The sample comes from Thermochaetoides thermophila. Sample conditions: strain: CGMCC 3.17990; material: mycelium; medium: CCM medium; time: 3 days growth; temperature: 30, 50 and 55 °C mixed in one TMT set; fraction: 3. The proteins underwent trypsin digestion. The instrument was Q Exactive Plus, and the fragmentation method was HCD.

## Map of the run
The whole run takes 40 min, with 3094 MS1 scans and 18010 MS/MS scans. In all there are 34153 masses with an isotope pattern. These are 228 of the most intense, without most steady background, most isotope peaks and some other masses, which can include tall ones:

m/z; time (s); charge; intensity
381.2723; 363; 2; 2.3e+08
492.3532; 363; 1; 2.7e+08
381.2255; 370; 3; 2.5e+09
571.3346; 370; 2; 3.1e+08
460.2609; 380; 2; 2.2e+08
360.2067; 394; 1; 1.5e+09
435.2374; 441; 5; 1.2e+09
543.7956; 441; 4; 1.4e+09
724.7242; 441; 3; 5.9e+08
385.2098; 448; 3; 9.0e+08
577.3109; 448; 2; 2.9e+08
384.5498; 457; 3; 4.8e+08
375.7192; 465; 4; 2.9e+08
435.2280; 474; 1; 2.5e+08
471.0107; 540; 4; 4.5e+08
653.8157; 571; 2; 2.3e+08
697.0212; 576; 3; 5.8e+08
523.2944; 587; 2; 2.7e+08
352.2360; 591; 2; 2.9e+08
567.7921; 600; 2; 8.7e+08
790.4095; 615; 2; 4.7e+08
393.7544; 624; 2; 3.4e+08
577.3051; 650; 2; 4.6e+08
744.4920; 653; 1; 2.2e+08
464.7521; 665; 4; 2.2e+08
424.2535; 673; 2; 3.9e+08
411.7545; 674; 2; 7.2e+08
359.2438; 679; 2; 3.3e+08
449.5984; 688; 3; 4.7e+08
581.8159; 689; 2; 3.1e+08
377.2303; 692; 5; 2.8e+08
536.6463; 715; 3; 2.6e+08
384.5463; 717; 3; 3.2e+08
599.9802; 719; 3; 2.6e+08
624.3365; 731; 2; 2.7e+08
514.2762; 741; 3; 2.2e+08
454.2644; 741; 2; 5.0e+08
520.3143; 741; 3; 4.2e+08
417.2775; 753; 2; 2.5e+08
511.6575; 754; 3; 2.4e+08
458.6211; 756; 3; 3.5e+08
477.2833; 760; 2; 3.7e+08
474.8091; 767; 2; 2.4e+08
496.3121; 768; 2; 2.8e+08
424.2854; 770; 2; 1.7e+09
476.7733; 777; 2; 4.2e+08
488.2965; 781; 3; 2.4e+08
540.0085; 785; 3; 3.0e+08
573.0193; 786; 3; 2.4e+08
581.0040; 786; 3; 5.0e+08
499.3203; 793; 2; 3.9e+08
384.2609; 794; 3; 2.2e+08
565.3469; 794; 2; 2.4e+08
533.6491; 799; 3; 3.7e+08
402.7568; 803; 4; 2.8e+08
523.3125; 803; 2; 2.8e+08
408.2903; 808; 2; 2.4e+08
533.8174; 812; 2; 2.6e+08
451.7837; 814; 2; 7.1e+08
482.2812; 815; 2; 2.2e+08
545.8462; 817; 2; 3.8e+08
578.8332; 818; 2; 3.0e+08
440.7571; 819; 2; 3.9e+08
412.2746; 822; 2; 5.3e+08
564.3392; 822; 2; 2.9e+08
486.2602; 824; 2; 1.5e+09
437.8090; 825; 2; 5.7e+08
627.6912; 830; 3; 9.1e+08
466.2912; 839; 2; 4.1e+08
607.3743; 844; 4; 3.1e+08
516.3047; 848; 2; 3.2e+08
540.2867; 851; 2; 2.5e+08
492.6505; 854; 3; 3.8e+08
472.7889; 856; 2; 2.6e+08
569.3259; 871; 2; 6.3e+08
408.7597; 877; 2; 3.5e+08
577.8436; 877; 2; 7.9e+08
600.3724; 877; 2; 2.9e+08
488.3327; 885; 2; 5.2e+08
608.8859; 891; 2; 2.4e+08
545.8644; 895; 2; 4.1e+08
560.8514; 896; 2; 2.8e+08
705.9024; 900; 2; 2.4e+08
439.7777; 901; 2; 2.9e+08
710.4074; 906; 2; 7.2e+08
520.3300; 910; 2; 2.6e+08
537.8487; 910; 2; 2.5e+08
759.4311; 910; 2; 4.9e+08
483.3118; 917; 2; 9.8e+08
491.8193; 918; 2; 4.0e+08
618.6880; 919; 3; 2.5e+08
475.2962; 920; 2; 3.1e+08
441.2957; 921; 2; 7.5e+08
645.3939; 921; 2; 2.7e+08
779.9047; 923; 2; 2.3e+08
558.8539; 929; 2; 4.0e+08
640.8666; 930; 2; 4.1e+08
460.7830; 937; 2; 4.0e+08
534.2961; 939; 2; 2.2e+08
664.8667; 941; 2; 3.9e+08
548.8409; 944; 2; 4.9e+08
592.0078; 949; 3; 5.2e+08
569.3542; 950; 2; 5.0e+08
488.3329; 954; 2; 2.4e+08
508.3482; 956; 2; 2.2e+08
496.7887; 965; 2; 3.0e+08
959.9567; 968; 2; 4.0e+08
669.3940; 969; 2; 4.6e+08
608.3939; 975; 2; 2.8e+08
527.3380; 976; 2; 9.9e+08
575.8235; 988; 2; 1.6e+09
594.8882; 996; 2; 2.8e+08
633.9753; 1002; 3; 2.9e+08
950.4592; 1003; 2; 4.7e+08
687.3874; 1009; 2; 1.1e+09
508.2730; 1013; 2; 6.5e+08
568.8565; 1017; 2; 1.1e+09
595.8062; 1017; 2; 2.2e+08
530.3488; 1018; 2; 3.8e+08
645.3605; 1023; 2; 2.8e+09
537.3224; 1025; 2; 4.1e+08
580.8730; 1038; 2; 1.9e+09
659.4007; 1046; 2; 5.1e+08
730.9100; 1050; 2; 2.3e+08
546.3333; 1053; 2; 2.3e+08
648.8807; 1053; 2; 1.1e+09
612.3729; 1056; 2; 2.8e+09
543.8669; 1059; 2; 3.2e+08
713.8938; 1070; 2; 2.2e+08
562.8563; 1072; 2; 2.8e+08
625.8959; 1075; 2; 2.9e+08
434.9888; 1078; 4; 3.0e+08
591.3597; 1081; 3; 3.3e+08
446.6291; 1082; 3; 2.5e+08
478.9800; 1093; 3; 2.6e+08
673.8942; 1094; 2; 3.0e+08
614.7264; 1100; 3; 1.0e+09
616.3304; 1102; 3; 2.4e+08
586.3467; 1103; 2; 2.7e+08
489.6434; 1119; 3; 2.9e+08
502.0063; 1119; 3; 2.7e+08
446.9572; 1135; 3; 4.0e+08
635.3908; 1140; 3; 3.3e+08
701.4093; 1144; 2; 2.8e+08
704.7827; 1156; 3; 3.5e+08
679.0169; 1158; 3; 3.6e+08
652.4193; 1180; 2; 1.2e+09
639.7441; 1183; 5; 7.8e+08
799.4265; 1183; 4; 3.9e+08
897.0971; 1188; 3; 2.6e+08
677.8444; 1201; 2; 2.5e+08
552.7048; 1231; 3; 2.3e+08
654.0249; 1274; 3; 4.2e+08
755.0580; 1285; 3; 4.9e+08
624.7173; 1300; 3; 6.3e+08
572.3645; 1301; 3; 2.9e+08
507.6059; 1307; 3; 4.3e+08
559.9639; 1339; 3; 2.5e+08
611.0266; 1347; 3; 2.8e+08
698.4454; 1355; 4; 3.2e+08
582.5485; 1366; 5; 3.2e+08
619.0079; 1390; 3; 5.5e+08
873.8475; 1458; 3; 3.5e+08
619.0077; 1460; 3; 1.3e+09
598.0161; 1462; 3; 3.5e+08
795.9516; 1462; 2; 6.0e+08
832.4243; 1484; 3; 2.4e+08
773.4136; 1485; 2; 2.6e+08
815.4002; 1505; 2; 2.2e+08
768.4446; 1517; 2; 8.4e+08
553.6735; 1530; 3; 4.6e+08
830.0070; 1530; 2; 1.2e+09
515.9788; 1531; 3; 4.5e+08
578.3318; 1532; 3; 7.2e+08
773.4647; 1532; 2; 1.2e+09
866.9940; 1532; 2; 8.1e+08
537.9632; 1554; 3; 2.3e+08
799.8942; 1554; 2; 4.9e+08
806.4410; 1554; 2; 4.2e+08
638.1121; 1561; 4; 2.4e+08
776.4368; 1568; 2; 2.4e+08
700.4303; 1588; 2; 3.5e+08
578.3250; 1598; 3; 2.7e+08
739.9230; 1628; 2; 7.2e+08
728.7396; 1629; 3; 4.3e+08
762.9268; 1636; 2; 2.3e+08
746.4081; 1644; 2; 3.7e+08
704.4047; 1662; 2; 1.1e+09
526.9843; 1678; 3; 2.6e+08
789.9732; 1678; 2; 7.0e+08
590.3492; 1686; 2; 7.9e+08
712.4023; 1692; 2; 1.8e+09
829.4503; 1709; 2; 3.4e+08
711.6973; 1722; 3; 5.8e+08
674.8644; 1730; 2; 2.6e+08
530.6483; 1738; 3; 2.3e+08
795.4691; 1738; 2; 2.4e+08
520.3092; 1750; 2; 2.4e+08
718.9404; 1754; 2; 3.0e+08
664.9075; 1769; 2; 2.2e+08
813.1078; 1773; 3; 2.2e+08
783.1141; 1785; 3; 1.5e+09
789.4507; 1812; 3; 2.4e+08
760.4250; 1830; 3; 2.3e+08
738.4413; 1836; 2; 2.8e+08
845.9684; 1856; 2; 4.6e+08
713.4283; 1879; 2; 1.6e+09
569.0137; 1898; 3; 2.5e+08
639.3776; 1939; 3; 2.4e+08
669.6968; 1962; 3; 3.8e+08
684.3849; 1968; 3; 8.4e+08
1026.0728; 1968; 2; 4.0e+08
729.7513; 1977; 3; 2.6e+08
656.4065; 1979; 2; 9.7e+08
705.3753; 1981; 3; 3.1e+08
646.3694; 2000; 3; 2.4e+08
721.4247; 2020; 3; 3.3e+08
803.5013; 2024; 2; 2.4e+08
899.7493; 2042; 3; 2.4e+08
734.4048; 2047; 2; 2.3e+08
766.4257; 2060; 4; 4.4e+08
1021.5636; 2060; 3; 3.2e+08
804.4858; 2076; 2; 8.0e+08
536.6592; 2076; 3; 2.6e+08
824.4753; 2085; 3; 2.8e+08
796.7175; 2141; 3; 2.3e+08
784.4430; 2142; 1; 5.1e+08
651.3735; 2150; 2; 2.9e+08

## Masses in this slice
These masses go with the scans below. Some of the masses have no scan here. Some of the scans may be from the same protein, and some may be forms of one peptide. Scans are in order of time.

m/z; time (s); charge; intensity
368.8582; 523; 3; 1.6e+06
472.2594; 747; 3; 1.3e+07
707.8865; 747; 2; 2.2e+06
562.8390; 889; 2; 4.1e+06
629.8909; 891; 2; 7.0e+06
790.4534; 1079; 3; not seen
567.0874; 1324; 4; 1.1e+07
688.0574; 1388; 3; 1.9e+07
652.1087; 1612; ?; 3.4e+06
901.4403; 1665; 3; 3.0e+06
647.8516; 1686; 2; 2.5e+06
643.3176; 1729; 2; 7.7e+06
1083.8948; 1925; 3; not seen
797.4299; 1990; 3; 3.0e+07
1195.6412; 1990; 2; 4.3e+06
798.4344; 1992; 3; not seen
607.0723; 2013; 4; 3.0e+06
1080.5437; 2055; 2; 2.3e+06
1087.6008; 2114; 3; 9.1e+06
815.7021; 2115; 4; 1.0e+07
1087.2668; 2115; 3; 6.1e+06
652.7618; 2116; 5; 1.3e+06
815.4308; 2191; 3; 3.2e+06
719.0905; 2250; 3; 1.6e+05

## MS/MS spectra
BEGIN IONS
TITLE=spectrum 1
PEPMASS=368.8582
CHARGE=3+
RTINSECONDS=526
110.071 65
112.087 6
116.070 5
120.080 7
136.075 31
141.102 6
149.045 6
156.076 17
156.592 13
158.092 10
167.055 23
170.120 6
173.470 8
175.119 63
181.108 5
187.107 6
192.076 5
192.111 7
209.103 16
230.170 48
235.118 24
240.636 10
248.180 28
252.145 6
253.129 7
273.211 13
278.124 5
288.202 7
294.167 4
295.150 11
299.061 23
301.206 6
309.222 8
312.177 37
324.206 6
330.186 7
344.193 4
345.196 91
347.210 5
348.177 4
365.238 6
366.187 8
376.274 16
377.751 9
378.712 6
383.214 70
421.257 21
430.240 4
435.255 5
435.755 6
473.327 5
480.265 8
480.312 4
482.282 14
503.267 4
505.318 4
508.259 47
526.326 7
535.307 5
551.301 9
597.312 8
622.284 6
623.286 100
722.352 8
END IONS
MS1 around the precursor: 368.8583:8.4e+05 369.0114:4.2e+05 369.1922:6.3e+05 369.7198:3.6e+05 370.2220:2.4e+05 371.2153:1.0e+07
Matched peaks: immonium H = 110.071, immonium R-NH3 = 112.087, immonium Y = 136.075, y2^2+ = 156.592, y1-NH3 = 158.092, y1 = 175.119, internal-AH-CO = 181.108, y3^2+ = 192.111, internal-AH = 209.103, cleaved tag = 230.170, y2-H2O = 294.167, y2-NH3 = 295.150, y2 = 312.177, b1 = 345.196, y3-NH3 = 366.187, y3 = 383.214, a2 = 480.265, y4 = 482.282, b2 = 508.259, y5 = 597.312, b3 = 623.286, b4 = 722.352
Sequences that fit:
* (+229.16)-N(+0.98)YDVAHR - confident
From: Protein transport protein SEC31 (CTHT_0002660, G0RZE3, Chaetomium thermophilum)

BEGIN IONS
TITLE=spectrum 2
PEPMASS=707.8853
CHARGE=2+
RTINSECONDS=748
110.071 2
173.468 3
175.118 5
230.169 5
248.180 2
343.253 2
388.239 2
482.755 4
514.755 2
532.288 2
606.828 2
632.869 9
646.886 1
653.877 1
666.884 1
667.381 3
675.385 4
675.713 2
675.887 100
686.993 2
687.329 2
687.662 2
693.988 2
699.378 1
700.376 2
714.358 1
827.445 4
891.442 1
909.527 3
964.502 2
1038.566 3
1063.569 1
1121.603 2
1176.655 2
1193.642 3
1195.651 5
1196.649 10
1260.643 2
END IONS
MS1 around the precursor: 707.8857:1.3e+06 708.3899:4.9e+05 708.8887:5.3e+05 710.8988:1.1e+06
Matched peaks: immonium H = 110.071, y1 = 175.118, cleaved tag = 230.169, b7^2+ = 514.755, precursor-CH4SO^2+ = 675.887, precursor-NH3^2+ = 699.378, b5-CH4SO = 714.358, b6-CH4SO = 827.445, b6 = 891.442, y8 = 909.527, b7-CH4SO = 964.502, y9 = 1038.566, b8-CH4SO = 1063.569, b9-CH4SO = 1176.655
Sequences that fit:
* (+229.16)-M(+15.99)EGNTLHVLR - probable
From: N-acetyltransferase-like protein (CTHT_0036120, G0S7A1, Chaetomium thermophilum)

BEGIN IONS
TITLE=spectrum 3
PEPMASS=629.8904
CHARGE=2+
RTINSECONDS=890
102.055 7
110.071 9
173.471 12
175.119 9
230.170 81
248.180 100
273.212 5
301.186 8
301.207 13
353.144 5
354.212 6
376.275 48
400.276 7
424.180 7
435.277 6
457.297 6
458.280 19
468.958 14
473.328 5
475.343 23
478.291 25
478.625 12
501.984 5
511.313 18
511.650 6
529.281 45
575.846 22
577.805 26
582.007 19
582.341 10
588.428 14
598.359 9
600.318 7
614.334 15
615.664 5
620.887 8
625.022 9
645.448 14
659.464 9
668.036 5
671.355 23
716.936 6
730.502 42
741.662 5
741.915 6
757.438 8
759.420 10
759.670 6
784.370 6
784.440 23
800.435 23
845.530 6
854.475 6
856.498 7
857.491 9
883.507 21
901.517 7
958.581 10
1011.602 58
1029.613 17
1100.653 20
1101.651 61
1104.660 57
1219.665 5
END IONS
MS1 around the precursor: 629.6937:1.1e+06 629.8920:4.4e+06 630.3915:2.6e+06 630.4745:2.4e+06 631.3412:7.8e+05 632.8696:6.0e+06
Matched peaks: cleaved tag = 230.170, a1 = 273.212, b1 = 301.207, y1 = 376.275, y2 = 475.343, y3 = 588.428, b4 = 614.334, precursor-H2O^2+ = 620.887, y4 = 645.448, b5 = 671.355, b6 = 784.440, b7 = 883.507, y7 = 958.581
Sequences that fit:
* (+229.16)-APTDGIVK(+229.16) - possible
* (+229.16)-APTDGVIK(+229.16) - unlikely
Two adjacent residues could be the other way round.

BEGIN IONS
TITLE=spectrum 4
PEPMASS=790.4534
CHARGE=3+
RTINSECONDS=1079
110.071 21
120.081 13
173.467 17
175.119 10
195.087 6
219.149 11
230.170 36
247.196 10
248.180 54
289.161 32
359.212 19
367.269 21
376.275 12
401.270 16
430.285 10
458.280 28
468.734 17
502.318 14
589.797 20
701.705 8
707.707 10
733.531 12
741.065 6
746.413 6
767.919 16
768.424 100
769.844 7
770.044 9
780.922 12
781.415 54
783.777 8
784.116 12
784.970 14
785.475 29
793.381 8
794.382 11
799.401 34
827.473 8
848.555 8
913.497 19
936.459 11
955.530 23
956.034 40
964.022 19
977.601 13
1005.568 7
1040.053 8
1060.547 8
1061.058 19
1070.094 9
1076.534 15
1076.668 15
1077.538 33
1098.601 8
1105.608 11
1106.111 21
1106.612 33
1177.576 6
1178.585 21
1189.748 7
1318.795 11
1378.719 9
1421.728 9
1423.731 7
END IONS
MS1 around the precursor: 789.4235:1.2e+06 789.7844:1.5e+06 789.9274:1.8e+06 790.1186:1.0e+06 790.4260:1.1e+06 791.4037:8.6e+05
Matched peaks: immonium H = 110.071, cleaved tag = 230.170, b1 = 359.212, y2^2+ = 367.269, y1 = 376.275, a2 = 430.285, b2 = 458.280, b6^2+ = 468.734, b8^2+ = 589.797, y2 = 733.531, precursor-H2O^3+ = 783.777, precursor-H2O^3+ isotope = 784.116, y9^2+ = 784.970, y9^2+ isotope = 785.475, b5 = 799.401, y3 = 848.555, b6 = 936.459, y12^2+ = 955.530, y12^2+ isotope = 956.034, y4 = 977.601, y5 = 1076.668, b8 = 1178.585, y6 = 1189.748, y7 = 1318.795
Sequences that fit:
* (+229.16)-EVPEDHIEIVEDK(+229.16)K(+229.16) as its M+2 isotope - confident
From: Translation machinery-associated protein 22 (CTHT_0003250, G0RZK2, Chaetomium thermophilum)

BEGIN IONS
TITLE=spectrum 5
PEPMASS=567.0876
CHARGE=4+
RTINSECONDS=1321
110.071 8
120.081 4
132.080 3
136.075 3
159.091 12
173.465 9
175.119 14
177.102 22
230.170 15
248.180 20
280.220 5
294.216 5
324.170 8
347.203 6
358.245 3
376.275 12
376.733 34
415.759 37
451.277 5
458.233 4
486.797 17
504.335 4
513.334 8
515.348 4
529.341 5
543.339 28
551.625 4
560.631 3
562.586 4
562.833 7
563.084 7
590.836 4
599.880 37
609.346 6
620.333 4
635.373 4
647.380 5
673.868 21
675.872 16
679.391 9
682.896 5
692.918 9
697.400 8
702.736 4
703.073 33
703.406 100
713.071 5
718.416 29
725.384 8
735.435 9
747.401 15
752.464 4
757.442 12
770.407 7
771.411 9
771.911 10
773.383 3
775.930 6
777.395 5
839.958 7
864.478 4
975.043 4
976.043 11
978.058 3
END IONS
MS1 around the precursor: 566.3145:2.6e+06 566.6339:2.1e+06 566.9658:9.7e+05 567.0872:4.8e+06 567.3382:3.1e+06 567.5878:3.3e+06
Matched peaks: immonium Y = 136.075, immonium W = 159.091, y1 = 175.119, cleaved tag = 230.170, b1^2+ = 294.216, b2^2+ = 358.245, y4^2+ = 376.733, b3^2+ = 415.759, b4^2+ = 451.277, b5^2+ = 486.797, y2-NH3 = 515.348, b6^2+ = 543.339, precursor-H2O^4+ = 562.586, precursor-NH3^4+ = 562.833, precursor-NH3^4+ isotope = 563.084, y7^2+ = 590.836, b7^2+ = 599.880, y8^2+ = 647.380, y9^2+ = 682.896, b8^2+ = 692.918, y10^2+ = 718.416, y4-NH3 = 735.435, y4 = 752.464, b9^2+ = 757.442, y11^2+ = 775.930, y12^2+ = 839.958, y5-NH3 = 864.478
Sequences that fit:
* (+229.16)-K(+229.16)QDAALLWEGYK(+229.16)R - confident
From: Autophagy-related protein 27 (CTHT_0007140, G0RYL7, Chaetomium thermophilum)

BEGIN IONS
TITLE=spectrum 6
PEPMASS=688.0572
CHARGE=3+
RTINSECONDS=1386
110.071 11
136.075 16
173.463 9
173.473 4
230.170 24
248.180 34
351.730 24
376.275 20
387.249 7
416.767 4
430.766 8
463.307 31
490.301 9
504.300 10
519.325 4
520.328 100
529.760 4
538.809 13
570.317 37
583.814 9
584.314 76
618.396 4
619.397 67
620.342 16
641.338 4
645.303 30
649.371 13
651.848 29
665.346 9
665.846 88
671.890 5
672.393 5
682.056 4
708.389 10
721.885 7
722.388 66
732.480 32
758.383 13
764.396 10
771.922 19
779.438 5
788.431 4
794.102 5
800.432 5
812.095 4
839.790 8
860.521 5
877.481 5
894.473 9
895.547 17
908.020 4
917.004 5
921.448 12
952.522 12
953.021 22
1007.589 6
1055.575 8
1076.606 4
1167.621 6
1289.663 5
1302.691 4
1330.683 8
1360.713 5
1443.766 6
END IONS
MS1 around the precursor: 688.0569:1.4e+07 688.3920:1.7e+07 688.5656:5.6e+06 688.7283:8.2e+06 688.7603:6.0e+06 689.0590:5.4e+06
Matched peaks: immonium Y = 136.075, cleaved tag = 230.170, b2^2+ = 351.730, y1 = 376.275, b3^2+ = 387.249, b4^2+ = 430.766, y2 = 463.307, b5^2+ = 504.300, y3 = 520.328, b6^2+ = 584.314, y4 = 619.397, b7^2+ = 665.846, precursor-H2O^3+ = 682.056, b8^2+ = 722.388, y5 = 732.480, b9^2+ = 771.922, b10^2+ = 800.432, b4 = 860.521, y6 = 895.547, b5 = 1007.589, y7 = 1055.575, b6 = 1167.621, y9 = 1289.663, a7 = 1302.691, b7 = 1330.683, y10 = 1360.713, b8 = 1443.766
Sequences that fit:
* (+229.16)-K(+229.16)DASFC(+57.02)YLVGSK(+229.16) - confident
From: Protein transport protein SEC31 (CTHT_0002660, G0RZE3, Chaetomium thermophilum)

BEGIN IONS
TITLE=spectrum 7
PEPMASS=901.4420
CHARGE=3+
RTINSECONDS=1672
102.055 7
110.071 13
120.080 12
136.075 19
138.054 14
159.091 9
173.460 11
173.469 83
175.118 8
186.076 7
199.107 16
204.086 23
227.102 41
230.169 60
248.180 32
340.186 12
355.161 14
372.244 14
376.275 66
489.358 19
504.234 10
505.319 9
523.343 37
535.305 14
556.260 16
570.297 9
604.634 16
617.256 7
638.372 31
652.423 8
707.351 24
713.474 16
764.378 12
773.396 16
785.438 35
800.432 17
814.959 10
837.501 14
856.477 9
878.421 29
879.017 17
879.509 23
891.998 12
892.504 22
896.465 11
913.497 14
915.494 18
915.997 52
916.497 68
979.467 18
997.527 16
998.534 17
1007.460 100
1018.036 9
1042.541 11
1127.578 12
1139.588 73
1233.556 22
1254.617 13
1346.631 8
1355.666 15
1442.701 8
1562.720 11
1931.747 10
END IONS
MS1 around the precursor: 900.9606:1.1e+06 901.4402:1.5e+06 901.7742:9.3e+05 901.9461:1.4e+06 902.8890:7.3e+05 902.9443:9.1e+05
Matched peaks: no assignments
Sequences that fit: no reliable match

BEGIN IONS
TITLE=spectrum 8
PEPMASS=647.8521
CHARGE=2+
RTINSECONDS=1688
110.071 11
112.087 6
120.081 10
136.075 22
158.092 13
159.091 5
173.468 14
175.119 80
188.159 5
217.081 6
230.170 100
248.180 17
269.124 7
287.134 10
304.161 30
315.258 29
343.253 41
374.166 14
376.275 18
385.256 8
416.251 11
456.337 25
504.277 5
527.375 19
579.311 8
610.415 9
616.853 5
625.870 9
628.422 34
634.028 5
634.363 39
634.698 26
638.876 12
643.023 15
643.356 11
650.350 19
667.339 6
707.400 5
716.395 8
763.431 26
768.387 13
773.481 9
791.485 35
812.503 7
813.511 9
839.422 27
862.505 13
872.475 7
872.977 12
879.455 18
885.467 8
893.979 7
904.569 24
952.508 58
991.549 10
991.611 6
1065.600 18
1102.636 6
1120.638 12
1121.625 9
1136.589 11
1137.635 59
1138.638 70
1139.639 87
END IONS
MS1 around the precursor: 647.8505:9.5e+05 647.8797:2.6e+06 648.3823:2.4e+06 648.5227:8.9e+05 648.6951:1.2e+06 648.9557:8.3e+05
Matched peaks: immonium R-NH3 = 112.087, immonium Y = 136.075, y1-NH3 = 158.092, immonium W = 159.091, y1 = 175.119, cleaved tag = 230.170, y2-NH3 = 287.134, y2 = 304.161, b1 = 416.251, b2 = 579.311, b3 = 650.350, y6 = 716.395, b4 = 763.431, b5 = 862.505, y7 = 879.455, b6 = 991.549
Sequences that fit:
* (+229.16)-WYALVEER - confident
From: Serine/threonine-protein phosphatase 2A activator (CTHT_0042360, G0SAI0, Chaetomium thermophilum)

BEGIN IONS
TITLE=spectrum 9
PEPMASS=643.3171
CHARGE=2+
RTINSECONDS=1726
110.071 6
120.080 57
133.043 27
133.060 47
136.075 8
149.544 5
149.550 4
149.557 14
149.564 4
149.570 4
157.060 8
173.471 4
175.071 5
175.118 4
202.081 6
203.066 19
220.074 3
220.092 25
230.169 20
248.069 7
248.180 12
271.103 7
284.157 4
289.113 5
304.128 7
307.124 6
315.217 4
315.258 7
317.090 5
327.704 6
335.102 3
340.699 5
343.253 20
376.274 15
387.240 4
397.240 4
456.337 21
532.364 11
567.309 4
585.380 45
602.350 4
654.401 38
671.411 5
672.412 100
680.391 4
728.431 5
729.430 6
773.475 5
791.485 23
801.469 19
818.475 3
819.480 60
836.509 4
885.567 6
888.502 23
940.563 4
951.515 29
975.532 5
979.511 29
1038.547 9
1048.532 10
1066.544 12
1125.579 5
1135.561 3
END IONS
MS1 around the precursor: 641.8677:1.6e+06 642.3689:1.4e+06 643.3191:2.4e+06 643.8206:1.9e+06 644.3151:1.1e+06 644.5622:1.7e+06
Matched peaks: immonium F = 120.080, immonium C(cam) = 133.043, y1 = 133.060, internal-SS-H2O = 157.060, internal-SS = 175.071, y2-H2O = 202.081, y2-NH3 = 203.066, internal-C(+57.02)S-CO = 220.074, y2 = 220.092, cleaved tag = 230.169, internal-C(+57.02)S = 248.069, y3-H2O = 289.113, y3 = 307.124, a1 = 315.258, internal-C(+57.02)SS-H2O = 317.090, internal-C(+57.02)SS = 335.102, b1 = 343.253, b2 = 456.337, b3 = 585.380, b4-H2O = 654.401, b4 = 672.412, a5 = 791.485, b5-H2O = 801.469, b5 = 819.480, a6 = 951.515, b6 = 979.511, a7 = 1038.547, b7-H2O = 1048.532, b7 = 1066.544, b8-H2O = 1135.561
Sequences that fit:
* (+229.16)-ILESFC(+57.02)SSN - confident
From: Aminopeptidase-like protein (CTHT_0065300, G0SG74, Chaetomium thermophilum)

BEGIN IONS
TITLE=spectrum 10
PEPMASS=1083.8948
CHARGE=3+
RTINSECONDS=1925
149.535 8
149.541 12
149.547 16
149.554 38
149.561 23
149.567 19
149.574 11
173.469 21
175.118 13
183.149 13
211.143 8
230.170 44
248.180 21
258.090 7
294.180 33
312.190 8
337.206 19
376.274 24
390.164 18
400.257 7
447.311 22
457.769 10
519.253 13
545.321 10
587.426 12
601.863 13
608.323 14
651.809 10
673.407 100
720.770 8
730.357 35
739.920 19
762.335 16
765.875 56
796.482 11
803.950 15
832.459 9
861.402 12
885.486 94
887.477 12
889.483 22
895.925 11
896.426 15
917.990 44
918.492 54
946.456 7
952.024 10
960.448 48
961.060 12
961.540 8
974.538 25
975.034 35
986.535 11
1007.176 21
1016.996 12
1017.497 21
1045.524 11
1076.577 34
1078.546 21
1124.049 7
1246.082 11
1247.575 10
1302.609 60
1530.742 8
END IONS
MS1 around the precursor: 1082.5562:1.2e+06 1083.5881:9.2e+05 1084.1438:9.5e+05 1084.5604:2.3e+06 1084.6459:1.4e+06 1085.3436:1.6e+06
Matched peaks: y1 = 175.118, cleaved tag = 230.170, y5 = 519.253, b5^2+ = 545.321, b6^2+ = 601.863, y12^2+ = 651.809, b8^2+ = 739.920, y7 = 762.335, b9^2+ = 803.950, b10^2+ = 832.459, y8 = 861.402, b11^2+ = 889.483, b12^2+ = 917.990, b12^2+ isotope = 918.492, b13^2+ = 974.538, b13^2+ isotope = 975.034, y10 = 1045.524, y12 = 1302.609
Sequences that fit:
* (+229.16)-EIMK(+229.16)EIFEQGNGLPC(+57.02)ALVNEGTGER - confident
From: 6-phosphogluconolactonase (CTHT_0025400, G0S5Y8, Chaetomium thermophilum)

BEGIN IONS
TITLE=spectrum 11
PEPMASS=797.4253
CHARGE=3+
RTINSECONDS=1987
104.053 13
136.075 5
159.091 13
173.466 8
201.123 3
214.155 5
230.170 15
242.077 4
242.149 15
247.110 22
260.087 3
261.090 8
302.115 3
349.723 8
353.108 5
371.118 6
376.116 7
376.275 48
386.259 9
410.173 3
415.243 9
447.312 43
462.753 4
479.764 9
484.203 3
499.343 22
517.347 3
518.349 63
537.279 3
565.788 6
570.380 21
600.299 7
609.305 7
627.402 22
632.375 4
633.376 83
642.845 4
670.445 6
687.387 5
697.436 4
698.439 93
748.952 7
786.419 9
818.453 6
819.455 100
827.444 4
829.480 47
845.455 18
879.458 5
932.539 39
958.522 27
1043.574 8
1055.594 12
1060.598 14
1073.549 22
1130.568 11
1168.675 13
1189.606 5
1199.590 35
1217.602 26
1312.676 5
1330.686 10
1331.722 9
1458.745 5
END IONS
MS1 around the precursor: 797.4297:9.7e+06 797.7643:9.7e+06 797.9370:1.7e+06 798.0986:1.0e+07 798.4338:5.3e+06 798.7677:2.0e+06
Matched peaks: immonium M = 104.053, immonium W = 159.091, internal-SL = 201.123, internal-LQ-CO = 214.155, cleaved tag = 230.170, internal-DGS-H2O = 242.077, internal-LQ = 242.149, internal-DGS = 260.087, internal-ME = 261.090, internal-WD = 302.115, internal-MED = 376.116, y1 = 376.275, b2 = 386.259, y2 = 447.312, b3 = 499.343, y3 = 518.349, b4 = 570.380, b5 = 627.402, y4 = 633.376, a6 = 670.445, b6 = 698.439, y5 = 819.455, b7 = 829.480, y6 = 932.539, b8 = 958.522, y7-NH3 = 1043.574, y7 = 1060.598, b9 = 1073.549, b10 = 1130.568, a11 = 1189.606, b11-H2O = 1199.590, b11 = 1217.602, b12-H2O = 1312.676, b12 = 1330.686, b13 = 1458.745
Sequences that fit:
* (+229.16)-GVIAGAMEDGSLQLWDAAK(+229.16) - probable
From: Protein transport protein SEC31 (CTHT_0002660, G0RZE3, Chaetomium thermophilum)

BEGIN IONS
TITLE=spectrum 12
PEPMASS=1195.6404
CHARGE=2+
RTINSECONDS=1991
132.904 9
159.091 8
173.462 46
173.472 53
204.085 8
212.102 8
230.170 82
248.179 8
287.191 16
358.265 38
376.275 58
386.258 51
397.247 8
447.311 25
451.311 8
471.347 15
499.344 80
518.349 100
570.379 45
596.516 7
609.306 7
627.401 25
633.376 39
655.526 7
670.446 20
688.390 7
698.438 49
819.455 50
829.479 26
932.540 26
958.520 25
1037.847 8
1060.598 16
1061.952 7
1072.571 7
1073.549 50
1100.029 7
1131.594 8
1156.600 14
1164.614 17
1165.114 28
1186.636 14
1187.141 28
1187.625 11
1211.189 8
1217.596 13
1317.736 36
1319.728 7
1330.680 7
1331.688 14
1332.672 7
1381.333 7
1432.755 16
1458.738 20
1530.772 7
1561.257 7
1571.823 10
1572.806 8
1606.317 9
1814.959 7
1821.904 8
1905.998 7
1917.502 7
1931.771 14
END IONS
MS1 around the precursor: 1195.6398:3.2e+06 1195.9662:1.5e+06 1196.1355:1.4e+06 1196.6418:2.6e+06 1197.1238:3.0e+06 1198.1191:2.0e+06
Same neutral mass as scan 11, in a different charge state and at about the same time. The peaks in common include that scan's b13, y1, y2, y3, y4, y5, y6 and y7.
Matched peaks: immonium W = 159.091, cleaved tag = 230.170, b1 = 287.191, a2 = 358.265, y1 = 376.275, b2 = 386.258, y2 = 447.311, a3 = 471.347, b3 = 499.344, y3 = 518.349, b4 = 570.379, b5 = 627.401, y4 = 633.376, a6 = 670.446, b6 = 698.438, y5 = 819.455, b7 = 829.479, y6 = 932.540, b8 = 958.520, y7 = 1060.598, b9 = 1073.549, precursor-H2O^2+ = 1186.636, precursor-H2O^2+ isotope = 1187.141, b11 = 1217.596, y10 = 1317.736, b12 = 1330.680, y11 = 1432.755, b13 = 1458.738, b14 = 1571.823
Sequences that fit:
* (+229.16)-GVIAGAMEDGSLQLWDAAK(+229.16) - confident
From: Protein transport protein SEC31 (CTHT_0002660, G0RZE3, Chaetomium thermophilum)

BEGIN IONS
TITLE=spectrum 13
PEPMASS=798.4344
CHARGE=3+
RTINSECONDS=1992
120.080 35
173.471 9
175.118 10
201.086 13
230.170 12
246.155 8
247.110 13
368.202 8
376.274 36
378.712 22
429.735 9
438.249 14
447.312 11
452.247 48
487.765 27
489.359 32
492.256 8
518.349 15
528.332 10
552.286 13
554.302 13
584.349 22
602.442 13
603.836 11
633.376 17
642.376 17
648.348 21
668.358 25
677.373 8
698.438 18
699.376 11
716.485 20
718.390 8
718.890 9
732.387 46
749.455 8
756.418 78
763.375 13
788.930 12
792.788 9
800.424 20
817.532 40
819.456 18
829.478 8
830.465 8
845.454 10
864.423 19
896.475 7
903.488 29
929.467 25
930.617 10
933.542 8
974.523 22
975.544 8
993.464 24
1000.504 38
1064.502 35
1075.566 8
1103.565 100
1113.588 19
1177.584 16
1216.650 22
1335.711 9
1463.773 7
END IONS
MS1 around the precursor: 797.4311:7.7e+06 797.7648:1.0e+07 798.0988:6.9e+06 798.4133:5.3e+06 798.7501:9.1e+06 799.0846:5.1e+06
Matched peaks: cleaved tag = 230.170, y1 = 376.274, y2 = 447.312, y3 = 518.349, y4 = 633.376, b6 = 698.438, y5 = 819.456, b7 = 829.478
Sequences that fit:
* (+229.16)-GVIAGAMEDGSLQLWDAAK(+229.16) as its M+3 isotope - probable
From: Protein transport protein SEC31 (CTHT_0002660, G0RZE3, Chaetomium thermophilum)

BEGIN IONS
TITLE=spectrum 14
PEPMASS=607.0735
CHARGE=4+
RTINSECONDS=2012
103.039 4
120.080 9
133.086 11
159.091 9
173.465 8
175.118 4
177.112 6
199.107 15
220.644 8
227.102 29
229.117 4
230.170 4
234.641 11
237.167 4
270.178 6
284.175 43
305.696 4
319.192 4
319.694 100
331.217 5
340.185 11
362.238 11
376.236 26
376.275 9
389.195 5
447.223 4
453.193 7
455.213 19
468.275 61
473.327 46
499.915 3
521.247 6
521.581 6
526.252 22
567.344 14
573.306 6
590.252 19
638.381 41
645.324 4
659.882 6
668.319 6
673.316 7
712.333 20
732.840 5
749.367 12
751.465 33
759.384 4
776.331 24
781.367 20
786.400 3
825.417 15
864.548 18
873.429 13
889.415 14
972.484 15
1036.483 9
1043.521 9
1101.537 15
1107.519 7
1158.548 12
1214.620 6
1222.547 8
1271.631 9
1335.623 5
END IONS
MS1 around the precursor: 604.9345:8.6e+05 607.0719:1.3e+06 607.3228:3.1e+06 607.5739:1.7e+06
Matched peaks: immonium F = 120.080, immonium W = 159.091, y1 = 175.118, y3^2+ = 227.102, internal-LD = 229.117, cleaved tag = 230.170, b2^2+ = 234.641, b3^2+ = 284.175, b4^2+ = 319.694, b1 = 331.217, internal-LPE = 340.185, b5^2+ = 376.236, y3-CH4SO = 389.195, internal-LDAF = 447.223, y3 = 453.193, internal-PELD = 455.213, b2 = 468.275, y12^3+ = 521.247, y12^3+ isotope = 521.581, y4-CH4SO = 526.252, b3 = 567.344, y4 = 590.252, b4 = 638.381, b10^2+ = 659.882, y10^2+ = 668.319, internal-PELDAF = 673.316, y5-CH4SO = 712.333, y11^2+ = 732.840, y12-CH4SO^2+ = 749.367, b5 = 751.465, y5 = 776.331, y12^2+ = 781.367, y6-CH4SO = 825.417, b6 = 864.548, y6 = 889.415, y7-CH4SO = 972.484, y7 = 1036.483, y8-CH4SO = 1043.521, y8 = 1107.519, y9-CH4SO = 1158.548, y9 = 1222.547, y10-CH4SO = 1271.631, y10 = 1335.623
Sequences that fit:
* (+229.16)-THVALLPELDAFLWHMM(+15.99)R - possible
* (+229.16)-THVALLPELDAFLWHM(+15.99)MR - possible
The doubt is over which residue is modified.
From: N-acetyltransferase-like protein (CTHT_0036120, G0S7A1, Chaetomium thermophilum)

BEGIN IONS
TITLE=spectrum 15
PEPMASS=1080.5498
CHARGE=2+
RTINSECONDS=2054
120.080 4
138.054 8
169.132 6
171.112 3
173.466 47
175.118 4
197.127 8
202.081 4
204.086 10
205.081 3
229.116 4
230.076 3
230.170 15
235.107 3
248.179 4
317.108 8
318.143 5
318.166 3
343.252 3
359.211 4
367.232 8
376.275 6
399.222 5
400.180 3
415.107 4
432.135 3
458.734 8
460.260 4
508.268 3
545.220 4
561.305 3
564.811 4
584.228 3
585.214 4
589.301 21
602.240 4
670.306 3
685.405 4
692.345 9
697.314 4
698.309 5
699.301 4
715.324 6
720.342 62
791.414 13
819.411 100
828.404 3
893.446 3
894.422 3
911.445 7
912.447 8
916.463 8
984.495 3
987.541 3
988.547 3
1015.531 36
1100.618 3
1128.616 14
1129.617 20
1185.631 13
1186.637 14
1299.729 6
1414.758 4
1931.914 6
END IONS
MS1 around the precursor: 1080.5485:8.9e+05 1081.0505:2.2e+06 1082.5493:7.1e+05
Matched peaks: internal-VP-CO = 169.132, internal-IG = 171.112, internal-VP = 197.127, internal-NS = 202.081, y2 = 205.081, internal-ID = 229.116, internal-DN = 230.076, cleaved tag = 230.170, internal-DNS = 317.108, y3 = 318.166, b1 = 359.211, internal-PVIG = 367.232, internal-IGID = 399.222, internal-GIDN = 400.180, internal-DNSD = 432.135, b2 = 460.260, a3 = 561.305, b3 = 589.301, a4 = 692.345, b4 = 720.342, a5 = 791.414, b5 = 819.411, b6 = 916.463, a7 = 987.541, a7 isotope = 988.547, b7 = 1015.531, a8 = 1100.618, b8 = 1128.616, b9 = 1185.631, b9 isotope = 1186.637
Sequences that fit:
* (+229.16)-ETEMVPVIGIDNSDLLGE - confident
From: Aminopeptidase-like protein (CTHT_0065300, G0SG74, Chaetomium thermophilum)

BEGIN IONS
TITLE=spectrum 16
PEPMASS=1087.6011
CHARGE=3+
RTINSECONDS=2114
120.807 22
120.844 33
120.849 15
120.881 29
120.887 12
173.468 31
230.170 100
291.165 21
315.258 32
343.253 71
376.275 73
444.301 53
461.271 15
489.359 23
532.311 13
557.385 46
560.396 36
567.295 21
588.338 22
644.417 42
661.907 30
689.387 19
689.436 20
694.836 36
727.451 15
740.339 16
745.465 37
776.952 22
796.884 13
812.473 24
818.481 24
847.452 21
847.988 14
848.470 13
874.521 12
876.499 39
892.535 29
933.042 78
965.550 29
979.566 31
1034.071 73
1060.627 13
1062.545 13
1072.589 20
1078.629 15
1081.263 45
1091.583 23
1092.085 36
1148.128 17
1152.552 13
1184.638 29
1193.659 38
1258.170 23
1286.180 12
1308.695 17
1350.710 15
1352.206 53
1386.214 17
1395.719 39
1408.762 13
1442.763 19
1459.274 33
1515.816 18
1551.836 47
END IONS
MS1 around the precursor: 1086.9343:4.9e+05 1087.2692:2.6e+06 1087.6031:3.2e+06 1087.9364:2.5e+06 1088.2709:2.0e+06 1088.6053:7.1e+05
Matched peaks: cleaved tag = 230.170, a1 = 315.258, b1 = 343.253, y1 = 376.275, b2 = 444.301, y2 = 489.359, b3 = 557.385, y3 = 560.396, b4 = 644.417, y7^2+ = 661.907, y4 = 689.436, b5-H2O = 727.451, b5 = 745.465, y9^2+ = 776.952, y10^2+ = 812.473, y5 = 818.481, y11^2+ = 847.988, b6-H2O = 874.521, y12^2+ = 876.499, b6 = 892.535, y13^2+ = 933.042, y6 = 965.550, b7 = 979.566, y15^2+ = 1034.071, b8-H2O = 1060.627, b8 = 1078.629, precursor-H2O^3+ = 1081.263, y16^2+ = 1091.583, y16^2+ isotope = 1092.085, b18^2+ = 1148.128, y18^2+ = 1184.638, b9 = 1193.659, y19^2+ = 1258.170, b20^2+ = 1286.180, y20^2+ = 1308.695, b21^2+ = 1350.710, y21^2+ = 1352.206, b22^2+ = 1386.214, b11 = 1395.719, y22^2+ = 1408.762, b23^2+ = 1442.763, y23^2+ = 1459.274
Sequences that fit:
* (+229.16)-ITISTFSVDSDIGAATEK(+229.16)FEEAIK(+229.16) as its M+1 isotope - confident
From: Protein transport protein SEC31 (CTHT_0002660, G0RZE3, Chaetomium thermophilum)

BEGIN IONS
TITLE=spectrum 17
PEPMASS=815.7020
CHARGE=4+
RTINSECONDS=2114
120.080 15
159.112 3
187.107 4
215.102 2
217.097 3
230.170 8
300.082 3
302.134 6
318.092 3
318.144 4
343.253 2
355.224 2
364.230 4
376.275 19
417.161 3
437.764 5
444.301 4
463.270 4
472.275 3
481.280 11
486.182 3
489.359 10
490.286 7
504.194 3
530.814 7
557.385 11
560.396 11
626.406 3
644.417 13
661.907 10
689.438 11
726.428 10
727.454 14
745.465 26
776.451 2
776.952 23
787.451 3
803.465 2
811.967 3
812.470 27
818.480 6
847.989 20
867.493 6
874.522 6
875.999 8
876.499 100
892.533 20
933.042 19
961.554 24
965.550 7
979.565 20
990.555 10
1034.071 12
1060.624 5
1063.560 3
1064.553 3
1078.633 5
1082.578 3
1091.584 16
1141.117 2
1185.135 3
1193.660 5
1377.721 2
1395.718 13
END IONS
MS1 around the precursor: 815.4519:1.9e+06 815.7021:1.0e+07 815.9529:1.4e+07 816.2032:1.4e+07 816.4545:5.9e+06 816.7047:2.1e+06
Matched peaks: immonium F = 120.080, internal-SV-CO = 159.112, internal-SV = 187.107, internal-VD = 215.102, cleaved tag = 230.170, internal-DSD-H2O = 300.082, internal-SVD = 302.134, internal-DSD = 318.092, b1 = 343.253, y1 = 376.275, internal-VDSD = 417.161, b2 = 444.301, y2 = 489.359, b3 = 557.385, y3 = 560.396, b4-H2O = 626.406, b4 = 644.417, y7^2+ = 661.907, y4 = 689.438, y8^2+ = 726.428, b5-H2O = 727.454, b5 = 745.465, y9^2+ = 776.952, y10-H2O^2+ = 803.465, y10^2+ = 812.470, y5 = 818.480, y11^2+ = 847.989, y12-H2O^2+ = 867.493, b6-H2O = 874.522, y12^2+ = 876.499, b6 = 892.533, y13^2+ = 933.042, b7-H2O = 961.554, y6 = 965.550, b7 = 979.565, y14^2+ = 990.555, y15^2+ = 1034.071, b8-H2O = 1060.624, b8 = 1078.633, y16-H2O^2+ = 1082.578, y16^2+ = 1091.584, y17^2+ = 1141.117, b9 = 1193.660, b11 = 1395.718
Sequences that fit:
* (+229.16)-ITISTFSVDSDIGAATEK(+229.16)FEEAIK(+229.16) - confident
From: Protein transport protein SEC31 (CTHT_0002660, G0RZE3, Chaetomium thermophilum)

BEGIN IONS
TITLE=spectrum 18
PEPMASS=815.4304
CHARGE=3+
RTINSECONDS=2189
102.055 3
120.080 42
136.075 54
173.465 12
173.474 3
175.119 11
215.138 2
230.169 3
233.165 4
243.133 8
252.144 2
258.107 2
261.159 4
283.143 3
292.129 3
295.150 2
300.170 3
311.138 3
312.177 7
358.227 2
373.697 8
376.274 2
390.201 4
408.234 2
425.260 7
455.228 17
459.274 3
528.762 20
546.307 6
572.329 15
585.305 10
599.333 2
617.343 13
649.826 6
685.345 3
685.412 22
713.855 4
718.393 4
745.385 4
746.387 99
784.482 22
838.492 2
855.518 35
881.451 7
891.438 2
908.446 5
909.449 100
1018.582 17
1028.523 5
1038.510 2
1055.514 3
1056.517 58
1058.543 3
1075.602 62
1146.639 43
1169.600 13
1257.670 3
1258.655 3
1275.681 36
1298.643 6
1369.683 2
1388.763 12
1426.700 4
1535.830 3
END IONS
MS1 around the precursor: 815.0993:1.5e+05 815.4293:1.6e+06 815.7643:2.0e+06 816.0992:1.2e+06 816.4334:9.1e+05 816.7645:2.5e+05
Matched peaks: immonium E = 102.055, immonium F = 120.080, immonium Y = 136.075, y1 = 175.119, internal-LE-CO = 215.138, cleaved tag = 230.169, internal-FL-CO = 233.165, internal-LE = 243.133, internal-EAG = 258.107, internal-FL = 261.159, internal-YF-CO = 283.143, internal-AGY = 292.129, y2-NH3 = 295.150, internal-YF = 311.138, y2 = 312.177, b2 = 358.227, internal-FLE = 390.201, y3-NH3 = 408.234, y3 = 425.260, b3 = 459.274, b4 = 546.307, y4 = 572.329, b5-H2O = 599.333, b5 = 617.343, y5 = 685.412, a6 = 718.393, b6 = 746.387, y6 = 784.482, y7-NH3 = 838.492, y7 = 855.518, a7 = 881.451, b7-H2O = 891.438, b7 = 909.449, y8 = 1018.582, a8 = 1028.523, b8-H2O = 1038.510, b8 = 1056.517, y9 = 1075.602, y10 = 1146.639, b9 = 1169.600, y11-H2O = 1257.670, y11-NH3 = 1258.655, y11 = 1275.681, b10 = 1298.643, b11 = 1369.683, y12 = 1388.763, b12 = 1426.700, y13 = 1535.830
Sequences that fit:
* (+229.16)-GATSAEYFLEAGYAVLFLHR - confident
From: Phosphopantothenate-cysteine ligase-like protein (CTHT_0012610, G0S176, Chaetomium thermophilum)

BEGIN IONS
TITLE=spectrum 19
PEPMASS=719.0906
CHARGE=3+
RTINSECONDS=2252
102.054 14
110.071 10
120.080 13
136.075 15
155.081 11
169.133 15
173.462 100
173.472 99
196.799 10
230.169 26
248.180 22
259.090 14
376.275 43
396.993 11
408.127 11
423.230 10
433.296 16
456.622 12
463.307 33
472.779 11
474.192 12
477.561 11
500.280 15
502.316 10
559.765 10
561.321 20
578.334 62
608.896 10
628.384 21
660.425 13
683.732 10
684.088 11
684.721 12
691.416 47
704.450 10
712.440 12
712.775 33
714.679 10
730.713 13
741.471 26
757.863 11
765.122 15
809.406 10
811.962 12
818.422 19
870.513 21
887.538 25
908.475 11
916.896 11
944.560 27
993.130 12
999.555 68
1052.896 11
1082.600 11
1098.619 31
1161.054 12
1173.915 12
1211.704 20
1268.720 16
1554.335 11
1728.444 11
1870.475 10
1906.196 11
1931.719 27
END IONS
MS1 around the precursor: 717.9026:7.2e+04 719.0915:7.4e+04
Matched peaks: immonium E = 102.054, cleaved tag = 230.169, y1 = 376.275, y2 = 463.307, y7^2+ = 472.779, y3 = 578.334, b4 = 628.384, y4 = 691.416, b5 = 741.471, b6 = 870.513, y6 = 887.538, y7 = 944.560, b7 = 999.555, b8 = 1098.619, b9 = 1211.704, b10 = 1268.720
Sequences that fit:
* (+229.16)-VEGLLEEVLGPVLN(+0.98)SK(+229.16) - confident
From: Serine/threonine-protein phosphatase 2A activator (CTHT_0042360, G0SAI0, Chaetomium thermophilum)

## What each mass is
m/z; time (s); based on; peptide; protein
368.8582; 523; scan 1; (+229.16)-N(+0.98)YDVAHR; Protein transport protein SEC31 (G0RZE3)
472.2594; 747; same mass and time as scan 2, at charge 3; (+229.16)-M(+15.99)EGNTLHVLR; N-acetyltransferase-like protein (G0S7A1)
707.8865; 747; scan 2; (+229.16)-M(+15.99)EGNTLHVLR; N-acetyltransferase-like protein (G0S7A1)
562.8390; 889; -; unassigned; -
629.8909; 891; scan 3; (+229.16)-APTDGIVK(+229.16) (only a guess); -
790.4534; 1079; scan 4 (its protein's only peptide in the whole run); (+229.16)-EVPEDHIEIVEDK(+229.16)K(+229.16) as its M+2 isotope; Translation machinery-associated protein 22 (G0RZK2) (rests on one peptide)
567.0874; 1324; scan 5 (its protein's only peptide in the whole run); (+229.16)-K(+229.16)QDAALLWEGYK(+229.16)R; Autophagy-related protein 27 (G0RYL7) (rests on one peptide)
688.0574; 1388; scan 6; (+229.16)-K(+229.16)DASFC(+57.02)YLVGSK(+229.16); Protein transport protein SEC31 (G0RZE3)
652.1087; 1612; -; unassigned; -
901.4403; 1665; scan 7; unassigned; -
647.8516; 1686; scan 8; (+229.16)-WYALVEER; Serine/threonine-protein phosphatase 2A activator (G0SAI0)
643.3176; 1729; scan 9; (+229.16)-ILESFC(+57.02)SSN; Aminopeptidase-like protein (G0SG74)
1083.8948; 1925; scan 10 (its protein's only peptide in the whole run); (+229.16)-EIMK(+229.16)EIFEQGNGLPC(+57.02)ALVNEGTGER; 6-phosphogluconolactonase (G0S5Y8) (rests on one peptide)
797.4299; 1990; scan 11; (+229.16)-GVIAGAMEDGSLQLWDAAK(+229.16); Protein transport protein SEC31 (G0RZE3)
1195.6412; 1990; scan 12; (+229.16)-GVIAGAMEDGSLQLWDAAK(+229.16); Protein transport protein SEC31 (G0RZE3)
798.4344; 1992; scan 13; (+229.16)-GVIAGAMEDGSLQLWDAAK(+229.16) as its M+3 isotope; Protein transport protein SEC31 (G0RZE3)
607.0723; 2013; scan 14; (+229.16)-THVALLPELDAFLWHMM(+15.99)R (site uncertain); N-acetyltransferase-like protein (G0S7A1)
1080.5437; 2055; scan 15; (+229.16)-ETEMVPVIGIDNSDLLGE; Aminopeptidase-like protein (G0SG74)
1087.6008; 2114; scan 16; (+229.16)-ITISTFSVDSDIGAATEK(+229.16)FEEAIK(+229.16) as its M+1 isotope; Protein transport protein SEC31 (G0RZE3)
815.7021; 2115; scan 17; (+229.16)-ITISTFSVDSDIGAATEK(+229.16)FEEAIK(+229.16); Protein transport protein SEC31 (G0RZE3)
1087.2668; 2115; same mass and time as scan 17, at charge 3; (+229.16)-ITISTFSVDSDIGAATEK(+229.16)FEEAIK(+229.16); Protein transport protein SEC31 (G0RZE3)
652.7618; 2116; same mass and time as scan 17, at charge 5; (+229.16)-ITISTFSVDSDIGAATEK(+229.16)FEEAIK(+229.16); Protein transport protein SEC31 (G0RZE3)
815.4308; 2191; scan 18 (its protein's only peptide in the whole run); (+229.16)-GATSAEYFLEAGYAVLFLHR; Phosphopantothenate-cysteine ligase-like protein (G0S176) (rests on one peptide)
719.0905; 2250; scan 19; (+229.16)-VEGLLEEVLGPVLN(+0.98)SK(+229.16); Serine/threonine-protein phosphatase 2A activator (G0SAI0)

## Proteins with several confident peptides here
- Scans 1, 6, 11, 12, 13, 16 and 17: 4 peptides of Protein transport protein SEC31 (CTHT_0002660, G0RZE3, Chaetomium thermophilum). These scans cover residues 86-104, 401-424, 663-674 and 1198-1204 of its 1235 residues.
- Scans 2 and 14: 2 peptides of N-acetyltransferase-like protein (CTHT_0036120, G0S7A1, Chaetomium thermophilum). These scans cover residues 247-264 and 306-315 of its 406 residues.
- Scans 8 and 19: 2 peptides of Serine/threonine-protein phosphatase 2A activator (CTHT_0042360, G0SAI0, Chaetomium thermophilum). These scans cover residues 170-193 of its 644 residues.
- Scans 9 and 15: 2 peptides of Aminopeptidase-like protein (CTHT_0065300, G0SG74, Chaetomium thermophilum). These scans cover residues 222-239 and 361-369 of its 519 residues.